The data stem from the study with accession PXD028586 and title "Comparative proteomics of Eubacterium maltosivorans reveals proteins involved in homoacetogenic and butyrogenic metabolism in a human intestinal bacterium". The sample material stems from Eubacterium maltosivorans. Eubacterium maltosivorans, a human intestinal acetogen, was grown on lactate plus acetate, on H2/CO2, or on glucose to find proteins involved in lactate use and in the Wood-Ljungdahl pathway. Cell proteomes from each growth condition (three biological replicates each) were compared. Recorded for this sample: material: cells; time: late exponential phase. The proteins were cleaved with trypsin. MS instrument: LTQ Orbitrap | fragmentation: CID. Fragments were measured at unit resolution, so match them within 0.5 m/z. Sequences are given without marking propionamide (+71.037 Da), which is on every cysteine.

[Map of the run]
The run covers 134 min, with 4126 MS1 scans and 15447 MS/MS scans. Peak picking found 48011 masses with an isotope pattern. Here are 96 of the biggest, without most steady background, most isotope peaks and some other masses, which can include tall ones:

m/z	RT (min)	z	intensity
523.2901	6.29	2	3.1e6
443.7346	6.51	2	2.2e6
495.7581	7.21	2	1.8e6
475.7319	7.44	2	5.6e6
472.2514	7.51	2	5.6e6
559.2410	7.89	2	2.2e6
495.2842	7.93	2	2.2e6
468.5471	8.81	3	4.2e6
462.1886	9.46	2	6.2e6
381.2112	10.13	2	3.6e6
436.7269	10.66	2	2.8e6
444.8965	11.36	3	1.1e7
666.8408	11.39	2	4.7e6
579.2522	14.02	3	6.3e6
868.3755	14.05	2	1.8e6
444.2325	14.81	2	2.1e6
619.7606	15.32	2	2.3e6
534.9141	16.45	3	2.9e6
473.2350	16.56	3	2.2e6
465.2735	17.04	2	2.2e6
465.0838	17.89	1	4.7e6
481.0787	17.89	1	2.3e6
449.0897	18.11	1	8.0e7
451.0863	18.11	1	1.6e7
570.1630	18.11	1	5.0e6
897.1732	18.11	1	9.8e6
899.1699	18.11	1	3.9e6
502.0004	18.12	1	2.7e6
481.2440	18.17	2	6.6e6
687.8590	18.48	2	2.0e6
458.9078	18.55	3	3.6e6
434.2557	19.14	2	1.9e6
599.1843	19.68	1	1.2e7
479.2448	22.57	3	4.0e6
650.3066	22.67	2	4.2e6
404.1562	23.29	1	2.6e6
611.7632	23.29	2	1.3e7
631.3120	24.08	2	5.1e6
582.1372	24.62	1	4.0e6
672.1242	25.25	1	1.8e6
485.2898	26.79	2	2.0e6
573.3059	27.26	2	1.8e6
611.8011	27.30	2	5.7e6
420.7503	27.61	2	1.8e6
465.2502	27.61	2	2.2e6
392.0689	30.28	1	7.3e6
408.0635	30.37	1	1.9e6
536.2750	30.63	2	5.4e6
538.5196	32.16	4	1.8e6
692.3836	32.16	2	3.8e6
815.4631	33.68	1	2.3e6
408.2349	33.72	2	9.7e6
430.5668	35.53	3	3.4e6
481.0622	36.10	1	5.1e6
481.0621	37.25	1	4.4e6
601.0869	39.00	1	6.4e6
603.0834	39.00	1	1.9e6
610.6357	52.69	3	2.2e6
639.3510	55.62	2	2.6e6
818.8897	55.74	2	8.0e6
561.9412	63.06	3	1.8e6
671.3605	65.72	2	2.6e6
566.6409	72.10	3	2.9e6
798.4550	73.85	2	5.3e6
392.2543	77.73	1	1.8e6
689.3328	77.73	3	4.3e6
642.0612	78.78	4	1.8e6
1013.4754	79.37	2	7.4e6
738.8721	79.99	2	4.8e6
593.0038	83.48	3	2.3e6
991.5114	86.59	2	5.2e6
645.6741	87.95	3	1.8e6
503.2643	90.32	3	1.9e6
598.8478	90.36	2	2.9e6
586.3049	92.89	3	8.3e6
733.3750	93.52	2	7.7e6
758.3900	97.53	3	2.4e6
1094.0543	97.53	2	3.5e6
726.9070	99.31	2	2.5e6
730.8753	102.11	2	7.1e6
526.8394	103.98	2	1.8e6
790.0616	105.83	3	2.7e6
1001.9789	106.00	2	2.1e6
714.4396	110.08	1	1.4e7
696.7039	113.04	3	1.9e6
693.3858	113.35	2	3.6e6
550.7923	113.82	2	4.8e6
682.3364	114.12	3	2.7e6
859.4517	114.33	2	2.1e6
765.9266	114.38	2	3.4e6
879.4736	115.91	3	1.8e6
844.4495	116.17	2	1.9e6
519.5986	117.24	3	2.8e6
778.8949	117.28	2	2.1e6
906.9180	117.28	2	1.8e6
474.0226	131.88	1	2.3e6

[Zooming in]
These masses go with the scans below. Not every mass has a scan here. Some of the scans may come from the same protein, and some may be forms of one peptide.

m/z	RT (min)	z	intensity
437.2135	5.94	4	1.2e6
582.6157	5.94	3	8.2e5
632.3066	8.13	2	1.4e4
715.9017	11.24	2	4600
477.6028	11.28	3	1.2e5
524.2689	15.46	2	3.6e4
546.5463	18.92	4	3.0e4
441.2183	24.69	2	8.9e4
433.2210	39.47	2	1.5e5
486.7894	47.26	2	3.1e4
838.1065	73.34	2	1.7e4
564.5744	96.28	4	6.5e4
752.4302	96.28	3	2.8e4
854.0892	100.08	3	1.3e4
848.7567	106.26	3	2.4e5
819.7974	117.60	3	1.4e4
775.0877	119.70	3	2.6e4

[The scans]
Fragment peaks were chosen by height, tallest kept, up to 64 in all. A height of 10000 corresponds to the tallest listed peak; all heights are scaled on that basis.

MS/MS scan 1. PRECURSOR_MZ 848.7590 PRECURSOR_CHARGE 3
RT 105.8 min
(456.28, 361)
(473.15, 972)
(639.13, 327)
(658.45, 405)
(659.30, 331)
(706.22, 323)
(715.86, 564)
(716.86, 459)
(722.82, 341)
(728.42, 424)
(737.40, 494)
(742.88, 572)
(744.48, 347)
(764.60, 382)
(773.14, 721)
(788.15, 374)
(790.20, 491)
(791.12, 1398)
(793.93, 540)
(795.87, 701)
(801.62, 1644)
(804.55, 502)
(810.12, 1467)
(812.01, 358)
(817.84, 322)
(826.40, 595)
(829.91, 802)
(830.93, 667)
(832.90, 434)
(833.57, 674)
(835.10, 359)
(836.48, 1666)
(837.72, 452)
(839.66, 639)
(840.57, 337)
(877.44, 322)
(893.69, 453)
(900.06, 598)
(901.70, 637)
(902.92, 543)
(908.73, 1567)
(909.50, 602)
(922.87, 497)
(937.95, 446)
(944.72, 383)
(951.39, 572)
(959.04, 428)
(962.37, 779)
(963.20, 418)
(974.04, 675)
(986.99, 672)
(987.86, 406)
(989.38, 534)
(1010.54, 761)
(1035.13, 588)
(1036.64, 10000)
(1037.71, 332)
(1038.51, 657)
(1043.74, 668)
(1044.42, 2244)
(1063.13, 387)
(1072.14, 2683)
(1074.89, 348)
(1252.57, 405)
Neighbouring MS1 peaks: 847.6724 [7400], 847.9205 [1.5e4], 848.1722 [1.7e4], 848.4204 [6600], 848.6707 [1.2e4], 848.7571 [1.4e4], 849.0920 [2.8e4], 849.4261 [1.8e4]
Fragment matches:
| m/z | ion |
|---|---|
| 473.15 | b5 |
| 728.42 | b8 |
| 801.62 | y21+++ |
| 908.73 | y15++ |
| 1036.64 | y18++ |
| 1072.14 | y19++ |
| 1252.57 | b13 |
Top candidate: AAMQAPSAGNQQPWEFIVVEDKK (0.90)
Source protein: Nitroreductase family protein (CPZ25_002615, A0A4P9C4L3)

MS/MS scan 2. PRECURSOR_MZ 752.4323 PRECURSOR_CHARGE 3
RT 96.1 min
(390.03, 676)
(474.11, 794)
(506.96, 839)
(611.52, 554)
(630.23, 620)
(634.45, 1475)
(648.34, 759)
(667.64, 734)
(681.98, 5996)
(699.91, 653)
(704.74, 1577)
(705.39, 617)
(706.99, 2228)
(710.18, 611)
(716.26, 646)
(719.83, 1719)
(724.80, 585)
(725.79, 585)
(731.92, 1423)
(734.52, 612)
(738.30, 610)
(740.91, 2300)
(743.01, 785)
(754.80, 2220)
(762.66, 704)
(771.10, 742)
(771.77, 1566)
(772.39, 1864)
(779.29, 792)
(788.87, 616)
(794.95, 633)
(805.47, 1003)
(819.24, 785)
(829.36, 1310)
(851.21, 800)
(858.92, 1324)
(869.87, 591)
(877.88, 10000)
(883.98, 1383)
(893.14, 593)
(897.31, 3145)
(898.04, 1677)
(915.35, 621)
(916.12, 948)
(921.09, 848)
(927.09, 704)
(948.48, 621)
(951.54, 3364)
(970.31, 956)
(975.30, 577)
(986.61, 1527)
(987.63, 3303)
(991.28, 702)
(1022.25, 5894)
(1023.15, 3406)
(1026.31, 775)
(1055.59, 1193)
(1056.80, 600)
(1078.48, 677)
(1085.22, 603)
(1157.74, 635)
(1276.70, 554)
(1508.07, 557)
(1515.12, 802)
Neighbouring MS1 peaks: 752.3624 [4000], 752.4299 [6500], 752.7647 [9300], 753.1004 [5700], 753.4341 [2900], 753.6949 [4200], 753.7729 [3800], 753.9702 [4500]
Fragment matches:
| m/z | ion |
|---|---|
| 681.98 | y19+++ |
| 706.99 | y13++ |
| 719.83 | y20+++ |
| 771.77 | y14++ |
| 829.36 | y15++ |
| 877.88 | y16++ |
| 986.61 | y18++ |
| 1022.25 | y19++ |
| 1078.48 | y20++ |
Top candidate: VLAAFPDEGKVRVEGVNILTK (0.90)
Source protein: Large ribosomal subunit protein uL24 (rplX, A0A4P9C847)

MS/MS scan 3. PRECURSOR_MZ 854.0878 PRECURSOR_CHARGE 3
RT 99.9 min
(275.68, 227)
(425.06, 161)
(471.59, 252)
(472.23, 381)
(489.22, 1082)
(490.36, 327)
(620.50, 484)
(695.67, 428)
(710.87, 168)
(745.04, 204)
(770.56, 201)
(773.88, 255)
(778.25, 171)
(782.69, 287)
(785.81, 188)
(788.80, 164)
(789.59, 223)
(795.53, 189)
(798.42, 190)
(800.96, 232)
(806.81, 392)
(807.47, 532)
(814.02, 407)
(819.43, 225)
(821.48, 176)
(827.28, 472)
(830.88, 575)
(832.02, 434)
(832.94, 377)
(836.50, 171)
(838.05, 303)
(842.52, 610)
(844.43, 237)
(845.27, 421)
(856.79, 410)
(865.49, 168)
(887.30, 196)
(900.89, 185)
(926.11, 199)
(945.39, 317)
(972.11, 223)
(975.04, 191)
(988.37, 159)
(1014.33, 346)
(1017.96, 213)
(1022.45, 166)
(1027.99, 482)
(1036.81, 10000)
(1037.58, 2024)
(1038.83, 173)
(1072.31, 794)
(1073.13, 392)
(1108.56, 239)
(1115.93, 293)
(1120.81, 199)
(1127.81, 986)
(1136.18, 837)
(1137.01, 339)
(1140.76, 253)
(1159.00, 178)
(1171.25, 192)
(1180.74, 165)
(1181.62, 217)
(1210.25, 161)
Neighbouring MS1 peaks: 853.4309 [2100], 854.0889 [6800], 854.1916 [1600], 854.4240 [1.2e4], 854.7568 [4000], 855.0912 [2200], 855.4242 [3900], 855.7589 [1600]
Relative to scan 1, the neutral mass is about 15.99 Da heavier. Recurring here: scan 1's y18++ and y19++. Moved by the same mass: scan 1's b5 to 489.22.
Fragment matches:
| m/z | ion |
|---|---|
| 472.23 | b5-NH3 |
| 489.22 | b5 |
| 490.36 | b5 iso1 |
| 695.67 | y11++ |
| 972.11 | b18++ |
| 1036.81 | y18++ |
| 1072.31 | y19++ |
| 1136.18 | y20++ |
Top candidate: AAM[Oxidation]QAPSAGNQQPWEFIVVEDKK (0.90)
Source protein: Nitroreductase family protein (CPZ25_002615, A0A4P9C4L3)

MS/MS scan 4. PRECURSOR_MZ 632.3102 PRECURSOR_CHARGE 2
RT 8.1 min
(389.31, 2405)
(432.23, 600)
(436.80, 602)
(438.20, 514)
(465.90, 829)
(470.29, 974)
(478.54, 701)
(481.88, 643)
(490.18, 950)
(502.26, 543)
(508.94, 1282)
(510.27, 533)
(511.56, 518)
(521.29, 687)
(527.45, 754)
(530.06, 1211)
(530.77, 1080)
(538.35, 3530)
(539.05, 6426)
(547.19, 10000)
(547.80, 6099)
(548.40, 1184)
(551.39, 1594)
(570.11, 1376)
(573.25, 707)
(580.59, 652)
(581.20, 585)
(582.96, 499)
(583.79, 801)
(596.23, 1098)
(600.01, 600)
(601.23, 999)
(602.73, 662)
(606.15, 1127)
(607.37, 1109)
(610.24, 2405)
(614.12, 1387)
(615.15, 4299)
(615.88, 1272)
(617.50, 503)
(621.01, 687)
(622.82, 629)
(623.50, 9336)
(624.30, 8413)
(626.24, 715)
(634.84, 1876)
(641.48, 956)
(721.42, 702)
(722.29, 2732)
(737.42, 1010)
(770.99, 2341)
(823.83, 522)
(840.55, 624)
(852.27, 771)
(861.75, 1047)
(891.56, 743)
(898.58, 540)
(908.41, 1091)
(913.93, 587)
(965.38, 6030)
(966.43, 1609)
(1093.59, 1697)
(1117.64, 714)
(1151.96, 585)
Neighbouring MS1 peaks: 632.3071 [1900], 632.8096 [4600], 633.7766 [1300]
Fragment matches:
| m/z | ion |
|---|---|
| 389.31 | y4 |
| 510.27 | b6-NH3 |
| 527.45 | b6 |
| 547.19 | y11++ |
| 582.96 | y12++ |
| 641.48 | b7 |
| 737.42 | y7 |
| 891.56 | y9-NH3 |
| 908.41 | y9 |
| 965.38 | y10 |
| 966.43 | y10 iso1 |
| 1093.59 | y11 |
| 1117.64 | b12 |
Top candidate: VAQGGNNFSGGQK (0.99)
Source protein: ABC transporter ATP-binding protein (CPZ25_010185, A0A4P9C834)

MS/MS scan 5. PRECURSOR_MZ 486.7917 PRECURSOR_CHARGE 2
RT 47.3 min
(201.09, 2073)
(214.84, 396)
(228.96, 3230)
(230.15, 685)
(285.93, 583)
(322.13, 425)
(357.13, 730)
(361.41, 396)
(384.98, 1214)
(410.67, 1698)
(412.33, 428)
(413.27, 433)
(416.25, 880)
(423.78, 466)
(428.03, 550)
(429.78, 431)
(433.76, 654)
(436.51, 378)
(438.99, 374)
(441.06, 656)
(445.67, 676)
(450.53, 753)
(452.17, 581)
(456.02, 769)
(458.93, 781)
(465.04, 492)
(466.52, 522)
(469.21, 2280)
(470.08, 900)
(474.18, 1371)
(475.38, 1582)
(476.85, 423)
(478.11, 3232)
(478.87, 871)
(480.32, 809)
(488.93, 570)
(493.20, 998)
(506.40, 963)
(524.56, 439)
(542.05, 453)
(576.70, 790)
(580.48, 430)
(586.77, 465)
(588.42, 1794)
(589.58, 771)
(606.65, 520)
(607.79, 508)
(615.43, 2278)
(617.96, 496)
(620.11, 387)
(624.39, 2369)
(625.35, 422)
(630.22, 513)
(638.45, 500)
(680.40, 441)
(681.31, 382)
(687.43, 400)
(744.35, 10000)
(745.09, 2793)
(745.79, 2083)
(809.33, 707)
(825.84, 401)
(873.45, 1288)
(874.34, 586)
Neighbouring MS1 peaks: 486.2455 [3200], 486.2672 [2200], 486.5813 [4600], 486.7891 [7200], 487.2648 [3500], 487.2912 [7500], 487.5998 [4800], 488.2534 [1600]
Fragment matches:
| m/z | ion |
|---|---|
| 201.09 | a2 |
| 228.96 | b2 |
| 285.93 | b3 |
| 384.98 | b4 |
| 474.18 | y4 |
| 478.11 | precursor-H2O++ |
| 588.42 | y5 |
| 589.58 | y5 iso1 |
| 687.43 | y6 |
| 744.35 | y7 |
| 809.33 | b8-NH3 |
| 873.45 | y8 |
| 874.34 | y8 iso1 |
Top candidate: VEGVNILTK (0.99)
Source protein: Large ribosomal subunit protein uL24 (rplX, A0A4P9C847)

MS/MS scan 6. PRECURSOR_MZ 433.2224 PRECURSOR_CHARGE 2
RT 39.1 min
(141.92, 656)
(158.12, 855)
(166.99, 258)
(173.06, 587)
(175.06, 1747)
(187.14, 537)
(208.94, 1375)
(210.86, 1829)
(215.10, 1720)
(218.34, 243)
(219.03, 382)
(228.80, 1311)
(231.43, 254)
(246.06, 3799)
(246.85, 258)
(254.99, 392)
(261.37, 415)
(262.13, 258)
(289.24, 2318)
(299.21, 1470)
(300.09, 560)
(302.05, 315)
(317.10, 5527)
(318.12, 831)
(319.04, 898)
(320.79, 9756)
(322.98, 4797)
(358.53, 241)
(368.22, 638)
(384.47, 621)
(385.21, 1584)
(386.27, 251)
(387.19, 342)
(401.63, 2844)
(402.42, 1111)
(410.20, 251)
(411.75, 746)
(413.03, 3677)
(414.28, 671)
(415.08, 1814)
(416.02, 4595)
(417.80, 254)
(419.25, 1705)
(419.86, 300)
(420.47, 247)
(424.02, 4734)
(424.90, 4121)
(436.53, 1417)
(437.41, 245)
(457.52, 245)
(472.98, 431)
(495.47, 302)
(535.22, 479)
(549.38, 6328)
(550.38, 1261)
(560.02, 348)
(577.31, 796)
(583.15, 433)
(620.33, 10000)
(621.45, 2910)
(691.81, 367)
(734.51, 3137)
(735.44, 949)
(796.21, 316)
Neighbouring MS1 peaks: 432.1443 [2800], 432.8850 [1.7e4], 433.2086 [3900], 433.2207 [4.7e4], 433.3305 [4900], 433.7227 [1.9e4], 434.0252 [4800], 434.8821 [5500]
Fragment matches:
| m/z | ion |
|---|---|
| 158.12 | y1-NH3 |
| 175.06 | y1 |
| 246.06 | b2 |
| 289.24 | y2 or a3 |
| 299.21 | b3-H2O |
| 317.10 | b3 |
| 419.25 | y3-NH3 |
| 424.02 | precursor-H2O++ |
| 549.38 | y4 |
| 550.38 | y4 iso1 |
| 577.31 | b5 |
| 620.33 | y5 |
| 621.45 | y5 iso1 |
| 734.51 | y6 |
| 735.44 | y6 iso1 |
Top candidate: MNAIFNR (0.99)
Source protein: Nitroreductase family protein (CPZ25_002615, A0A4P9C4L3)

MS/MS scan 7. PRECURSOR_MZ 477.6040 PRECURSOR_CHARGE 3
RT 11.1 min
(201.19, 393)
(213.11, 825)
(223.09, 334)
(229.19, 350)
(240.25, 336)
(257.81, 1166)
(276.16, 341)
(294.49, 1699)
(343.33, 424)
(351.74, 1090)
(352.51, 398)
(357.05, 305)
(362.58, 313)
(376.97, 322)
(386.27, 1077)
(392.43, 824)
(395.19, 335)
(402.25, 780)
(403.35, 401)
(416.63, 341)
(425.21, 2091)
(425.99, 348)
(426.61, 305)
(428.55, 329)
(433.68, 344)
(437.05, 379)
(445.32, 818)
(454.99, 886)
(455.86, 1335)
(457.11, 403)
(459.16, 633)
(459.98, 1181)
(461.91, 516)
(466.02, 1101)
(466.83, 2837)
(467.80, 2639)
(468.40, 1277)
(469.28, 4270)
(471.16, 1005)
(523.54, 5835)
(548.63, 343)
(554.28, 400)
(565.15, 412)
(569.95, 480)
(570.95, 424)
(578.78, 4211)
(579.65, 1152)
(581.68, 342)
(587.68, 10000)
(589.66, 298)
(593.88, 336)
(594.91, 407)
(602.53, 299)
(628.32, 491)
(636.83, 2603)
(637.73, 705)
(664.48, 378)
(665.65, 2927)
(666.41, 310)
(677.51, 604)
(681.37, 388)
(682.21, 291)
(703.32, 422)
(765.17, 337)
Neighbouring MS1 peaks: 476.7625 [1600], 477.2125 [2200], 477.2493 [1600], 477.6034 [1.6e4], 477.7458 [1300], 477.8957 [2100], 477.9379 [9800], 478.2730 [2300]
Fragment matches:
| m/z | ion |
|---|---|
| 294.49 | y5++ |
| 351.74 | y6++ |
| 386.27 | b4 |
| 402.25 | y3 |
| 425.21 | y11+++ |
| 466.83 | y8++ |
| 523.54 | y9++ |
| 587.68 | y10++ |
| 636.83 | y11++ |
| 665.65 | y12++ |
Top candidate: TGVQITEDGKKVR (0.99)
Source protein: Large ribosomal subunit protein uL24 (rplX, A0A4P9C847)

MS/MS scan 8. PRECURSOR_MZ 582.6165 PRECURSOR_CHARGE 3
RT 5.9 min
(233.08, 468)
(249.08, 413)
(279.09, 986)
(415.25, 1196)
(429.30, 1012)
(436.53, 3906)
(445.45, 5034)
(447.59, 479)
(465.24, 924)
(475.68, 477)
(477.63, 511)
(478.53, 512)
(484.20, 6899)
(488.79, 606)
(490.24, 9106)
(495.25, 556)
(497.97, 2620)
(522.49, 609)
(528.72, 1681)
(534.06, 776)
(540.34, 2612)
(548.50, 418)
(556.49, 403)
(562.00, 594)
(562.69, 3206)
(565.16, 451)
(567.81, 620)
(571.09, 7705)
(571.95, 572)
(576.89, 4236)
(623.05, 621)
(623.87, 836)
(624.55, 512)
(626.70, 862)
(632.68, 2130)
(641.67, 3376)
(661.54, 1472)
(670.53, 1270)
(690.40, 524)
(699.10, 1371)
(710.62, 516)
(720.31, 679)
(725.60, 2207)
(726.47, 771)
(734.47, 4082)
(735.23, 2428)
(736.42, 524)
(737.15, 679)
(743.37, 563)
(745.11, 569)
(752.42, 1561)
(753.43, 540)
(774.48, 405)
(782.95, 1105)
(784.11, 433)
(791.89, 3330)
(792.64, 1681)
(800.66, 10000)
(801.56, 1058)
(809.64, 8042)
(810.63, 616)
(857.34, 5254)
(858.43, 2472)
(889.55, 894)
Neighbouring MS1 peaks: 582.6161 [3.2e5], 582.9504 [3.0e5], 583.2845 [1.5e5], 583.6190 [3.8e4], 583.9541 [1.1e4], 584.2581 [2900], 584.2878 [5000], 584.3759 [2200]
Fragment matches:
| m/z | ion |
|---|---|
| 279.09 | b2 |
| 429.30 | b7++ |
| 445.45 | y7++ |
| 465.24 | b4 |
| 490.24 | y12+++ |
| 495.25 | y4 |
| 497.97 | b8++ |
| 562.69 | b9++ |
| 576.89 | precursor-H2O+++ |
| 626.70 | b10++ |
| 641.67 | y10++ |
| 699.10 | y11++ or b11-H2O++ |
| 720.31 | b6 |
| 725.60 | y12-H2O++ |
| 734.47 | y12++ |
| 752.42 | y6 |
| 753.43 | y6 iso1 |
| 782.95 | y13-H2O++ |
| 791.89 | y13++ |
| 800.66 | b13++ |
| 857.34 | b7 |
| 858.43 | b7 iso1 |
| 889.55 | y7 |
Top candidate: YDADRVHHEKYGQK (0.99)
Source protein: Nitroreductase family protein (CPZ25_002615, A0A4P9C4L3)

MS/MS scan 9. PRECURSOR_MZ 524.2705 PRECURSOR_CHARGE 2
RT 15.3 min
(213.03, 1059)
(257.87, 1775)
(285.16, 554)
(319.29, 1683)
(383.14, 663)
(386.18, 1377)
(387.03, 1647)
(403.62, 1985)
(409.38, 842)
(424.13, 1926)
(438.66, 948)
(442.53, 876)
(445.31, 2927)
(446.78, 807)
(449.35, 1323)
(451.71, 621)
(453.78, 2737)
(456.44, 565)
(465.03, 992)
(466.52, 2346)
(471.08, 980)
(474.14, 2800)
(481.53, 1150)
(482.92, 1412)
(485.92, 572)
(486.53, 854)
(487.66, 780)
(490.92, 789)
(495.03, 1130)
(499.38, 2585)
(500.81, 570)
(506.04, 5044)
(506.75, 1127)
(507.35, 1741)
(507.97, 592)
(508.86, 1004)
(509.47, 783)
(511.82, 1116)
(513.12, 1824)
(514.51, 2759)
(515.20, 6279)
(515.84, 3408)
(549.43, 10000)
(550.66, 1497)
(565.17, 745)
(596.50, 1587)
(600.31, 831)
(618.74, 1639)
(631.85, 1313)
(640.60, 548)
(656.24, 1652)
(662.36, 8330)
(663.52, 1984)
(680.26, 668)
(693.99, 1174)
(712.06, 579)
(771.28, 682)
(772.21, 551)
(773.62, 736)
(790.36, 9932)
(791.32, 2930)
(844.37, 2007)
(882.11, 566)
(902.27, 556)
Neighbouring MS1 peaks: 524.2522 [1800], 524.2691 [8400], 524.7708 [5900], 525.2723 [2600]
Fragment matches:
| m/z | ion |
|---|---|
| 319.29 | y3 |
| 386.18 | b4 |
| 445.31 | y8++ |
| 499.38 | b5 |
| 515.20 | precursor-H2O++ |
| 549.43 | y5 |
| 600.31 | b6 |
| 662.36 | y6 |
| 663.52 | y6 iso1 |
| 790.36 | y7 |
| 791.32 | y7 iso1 |
| 844.37 | b8 |
Top candidate: TGVQITEDGK (0.99)
Source protein: Large ribosomal subunit protein uL24 (rplX, A0A4P9C847)

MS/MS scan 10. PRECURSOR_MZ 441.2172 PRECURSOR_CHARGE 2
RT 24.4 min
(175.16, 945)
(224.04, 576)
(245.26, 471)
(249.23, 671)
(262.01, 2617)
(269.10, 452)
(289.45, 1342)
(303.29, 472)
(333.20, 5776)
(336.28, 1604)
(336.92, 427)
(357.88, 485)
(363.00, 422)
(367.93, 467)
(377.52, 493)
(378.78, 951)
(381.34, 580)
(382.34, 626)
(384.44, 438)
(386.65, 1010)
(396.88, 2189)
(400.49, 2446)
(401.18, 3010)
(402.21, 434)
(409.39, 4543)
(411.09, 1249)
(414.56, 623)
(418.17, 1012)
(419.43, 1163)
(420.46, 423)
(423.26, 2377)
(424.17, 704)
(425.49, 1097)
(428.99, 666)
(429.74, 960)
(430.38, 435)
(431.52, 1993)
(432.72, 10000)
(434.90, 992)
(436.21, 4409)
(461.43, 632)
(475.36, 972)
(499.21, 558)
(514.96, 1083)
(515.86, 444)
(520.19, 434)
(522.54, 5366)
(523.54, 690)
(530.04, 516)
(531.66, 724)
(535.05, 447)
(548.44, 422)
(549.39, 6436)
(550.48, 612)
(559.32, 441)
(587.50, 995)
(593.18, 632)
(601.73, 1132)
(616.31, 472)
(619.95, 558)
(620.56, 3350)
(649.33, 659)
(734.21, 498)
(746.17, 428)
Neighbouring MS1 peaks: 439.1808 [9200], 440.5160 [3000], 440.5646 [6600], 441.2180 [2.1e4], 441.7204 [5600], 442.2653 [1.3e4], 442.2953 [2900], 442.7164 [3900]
Against scan 6, the neutral mass is about 15.99 Da heavier. Shared peaks include that scan's y1, y4 and y5. Shifted by that mass: scan 6's b2 to 262.01, b3 to 333.20.
Fragment matches:
| m/z | ion |
|---|---|
| 175.16 | y1 |
| 245.26 | b2-NH3 |
| 262.01 | b2 |
| 289.45 | y2 |
| 333.20 | b3 |
| 418.17 | y3-H2O or a4 |
| 436.21 | y3 |
| 549.39 | y4 |
| 550.48 | y4 iso1 |
| 620.56 | y5 |
Top candidate: M[Oxidation]NAIFNR (0.99)
Source protein: Nitroreductase family protein (CPZ25_002615, A0A4P9C4L3)

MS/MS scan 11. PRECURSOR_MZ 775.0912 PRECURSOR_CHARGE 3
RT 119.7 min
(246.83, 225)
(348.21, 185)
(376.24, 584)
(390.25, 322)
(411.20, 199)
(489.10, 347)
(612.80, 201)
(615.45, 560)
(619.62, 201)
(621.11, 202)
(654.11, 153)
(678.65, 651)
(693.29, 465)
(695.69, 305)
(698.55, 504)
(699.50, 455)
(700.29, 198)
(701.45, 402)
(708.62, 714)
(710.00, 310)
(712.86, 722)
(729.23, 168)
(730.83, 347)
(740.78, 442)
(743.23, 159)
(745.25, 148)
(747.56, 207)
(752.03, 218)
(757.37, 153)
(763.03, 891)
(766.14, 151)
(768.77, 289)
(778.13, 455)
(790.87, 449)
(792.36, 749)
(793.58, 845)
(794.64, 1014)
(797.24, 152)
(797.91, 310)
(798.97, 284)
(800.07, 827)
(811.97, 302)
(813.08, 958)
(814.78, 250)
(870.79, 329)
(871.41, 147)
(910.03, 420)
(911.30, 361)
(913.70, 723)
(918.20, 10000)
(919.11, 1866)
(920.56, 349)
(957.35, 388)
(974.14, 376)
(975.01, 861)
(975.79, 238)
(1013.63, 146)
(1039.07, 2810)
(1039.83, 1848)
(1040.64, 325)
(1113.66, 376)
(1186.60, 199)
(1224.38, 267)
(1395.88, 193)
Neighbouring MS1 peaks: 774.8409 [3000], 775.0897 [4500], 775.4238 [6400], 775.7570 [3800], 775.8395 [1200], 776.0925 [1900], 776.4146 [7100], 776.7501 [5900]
Fragment matches:
| m/z | ion |
|---|---|
| 376.24 | b3 |
| 489.10 | b4 |
| 698.55 | y12++ |
| 701.45 | b6 |
| 708.62 | b12++ |
| 811.97 | y14++ |
| 918.20 | y16++ |
| 975.01 | y17++ |
| 1039.07 | y18++ |
| 1395.88 | y12 |
Top candidate: VFELPDNIRPYAIIPFGYAK (0.60)
Source protein: Nitroreductase family protein (CPZ25_002615, A0A4P9C4L3), if the peptide is right

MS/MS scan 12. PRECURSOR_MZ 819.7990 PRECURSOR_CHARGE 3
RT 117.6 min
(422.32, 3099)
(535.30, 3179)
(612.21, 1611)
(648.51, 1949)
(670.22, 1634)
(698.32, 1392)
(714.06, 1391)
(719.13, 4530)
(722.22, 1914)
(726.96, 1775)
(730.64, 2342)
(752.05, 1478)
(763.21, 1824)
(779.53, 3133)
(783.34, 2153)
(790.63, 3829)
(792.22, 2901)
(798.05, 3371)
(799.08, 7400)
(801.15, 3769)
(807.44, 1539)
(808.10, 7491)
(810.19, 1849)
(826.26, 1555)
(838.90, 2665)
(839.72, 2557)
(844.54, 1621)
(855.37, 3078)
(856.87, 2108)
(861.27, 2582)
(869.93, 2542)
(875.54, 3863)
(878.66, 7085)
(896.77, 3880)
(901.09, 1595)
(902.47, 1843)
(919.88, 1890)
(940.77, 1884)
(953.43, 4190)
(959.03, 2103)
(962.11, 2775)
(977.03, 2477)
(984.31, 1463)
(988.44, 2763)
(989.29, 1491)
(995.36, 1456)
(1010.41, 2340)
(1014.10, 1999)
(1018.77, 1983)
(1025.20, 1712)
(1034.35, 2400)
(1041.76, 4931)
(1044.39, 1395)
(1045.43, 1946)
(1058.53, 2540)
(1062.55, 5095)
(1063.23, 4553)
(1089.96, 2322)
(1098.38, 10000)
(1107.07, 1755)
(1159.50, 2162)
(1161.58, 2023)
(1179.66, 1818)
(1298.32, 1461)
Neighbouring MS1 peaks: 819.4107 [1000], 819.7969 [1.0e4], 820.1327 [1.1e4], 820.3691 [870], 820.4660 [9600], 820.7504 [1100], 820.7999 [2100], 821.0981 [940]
Fragment matches:
| m/z | ion |
|---|---|
| 422.32 | y4 |
| 535.30 | y5 |
| 648.51 | y6 |
| 719.13 | y7 |
| 792.22 | b15++ |
| 799.08 | y16++ |
| 855.37 | y17++ |
| 861.27 | b8 |
| 869.93 | b17++ |
| 875.54 | y9 |
| 919.88 | y18++ |
| 962.11 | b19++ |
| 977.03 | y19++ |
| 988.44 | y10 |
| 989.29 | y10 iso1 |
| 1018.77 | b20++ |
| 1034.35 | y20++ |
| 1045.43 | y11 |
| 1058.53 | a10 |
| 1062.55 | y21++ or b21++ |
| 1098.38 | y22++ |
| 1159.50 | y12 |
| 1179.66 | y23++ |
Top candidate: VYAGNNEIPKVLNGLGVAIISTSK (0.99)
Source protein: Small ribosomal subunit protein uS8 (rpsH, A0A4P9CAB1)

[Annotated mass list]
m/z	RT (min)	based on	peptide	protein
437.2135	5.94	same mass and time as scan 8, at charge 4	YDADRVHHEKYGQK	Nitroreductase family protein (A0A4P9C4L3)
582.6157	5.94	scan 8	YDADRVHHEKYGQK	Nitroreductase family protein (A0A4P9C4L3)
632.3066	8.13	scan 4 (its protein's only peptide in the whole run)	VAQGGNNFSGGQK	ABC transporter ATP-binding protein (A0A4P9C834) (rests on one peptide)
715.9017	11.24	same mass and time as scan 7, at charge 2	TGVQITEDGKKVR	rplX
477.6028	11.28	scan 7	TGVQITEDGKKVR	rplX
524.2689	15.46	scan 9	TGVQITEDGK	rplX
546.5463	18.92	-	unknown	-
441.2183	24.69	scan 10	M[Oxidation]NAIFNR	Nitroreductase family protein (A0A4P9C4L3)
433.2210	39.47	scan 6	MNAIFNR	Nitroreductase family protein (A0A4P9C4L3)
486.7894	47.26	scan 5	VEGVNILTK	rplX
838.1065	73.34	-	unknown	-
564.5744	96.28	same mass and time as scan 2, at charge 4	VLAAFPDEGKVRVEGVNILTK	rplX
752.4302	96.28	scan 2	VLAAFPDEGKVRVEGVNILTK	rplX
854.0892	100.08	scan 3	AAM[Oxidation]QAPSAGNQQPWEFIVVEDKK	Nitroreductase family protein (A0A4P9C4L3)
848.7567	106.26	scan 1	AAMQAPSAGNQQPWEFIVVEDKK	Nitroreductase family protein (A0A4P9C4L3)
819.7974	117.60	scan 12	VYAGNNEIPKVLNGLGVAIISTSK	rpsH
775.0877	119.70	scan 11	VFELPDNIRPYAIIPFGYAK (uncertain)	Nitroreductase family protein (A0A4P9C4L3), if the peptide is right

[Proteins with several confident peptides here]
- Scans 1, 3, 6, 8 and 10: 3 peptides of Nitroreductase family protein (CPZ25_002615, A0A4P9C4L3). These scans cover residues 1-7, 29-51 and 156-169 of its 169 residues. Scan 11 may belong here too.
- Scans 2, 5, 7 and 9: 4 peptides of Large ribosomal subunit protein uL24 (rplX, A0A4P9C847). These scans cover residues 27-47 and 85-97 of its 108 residues.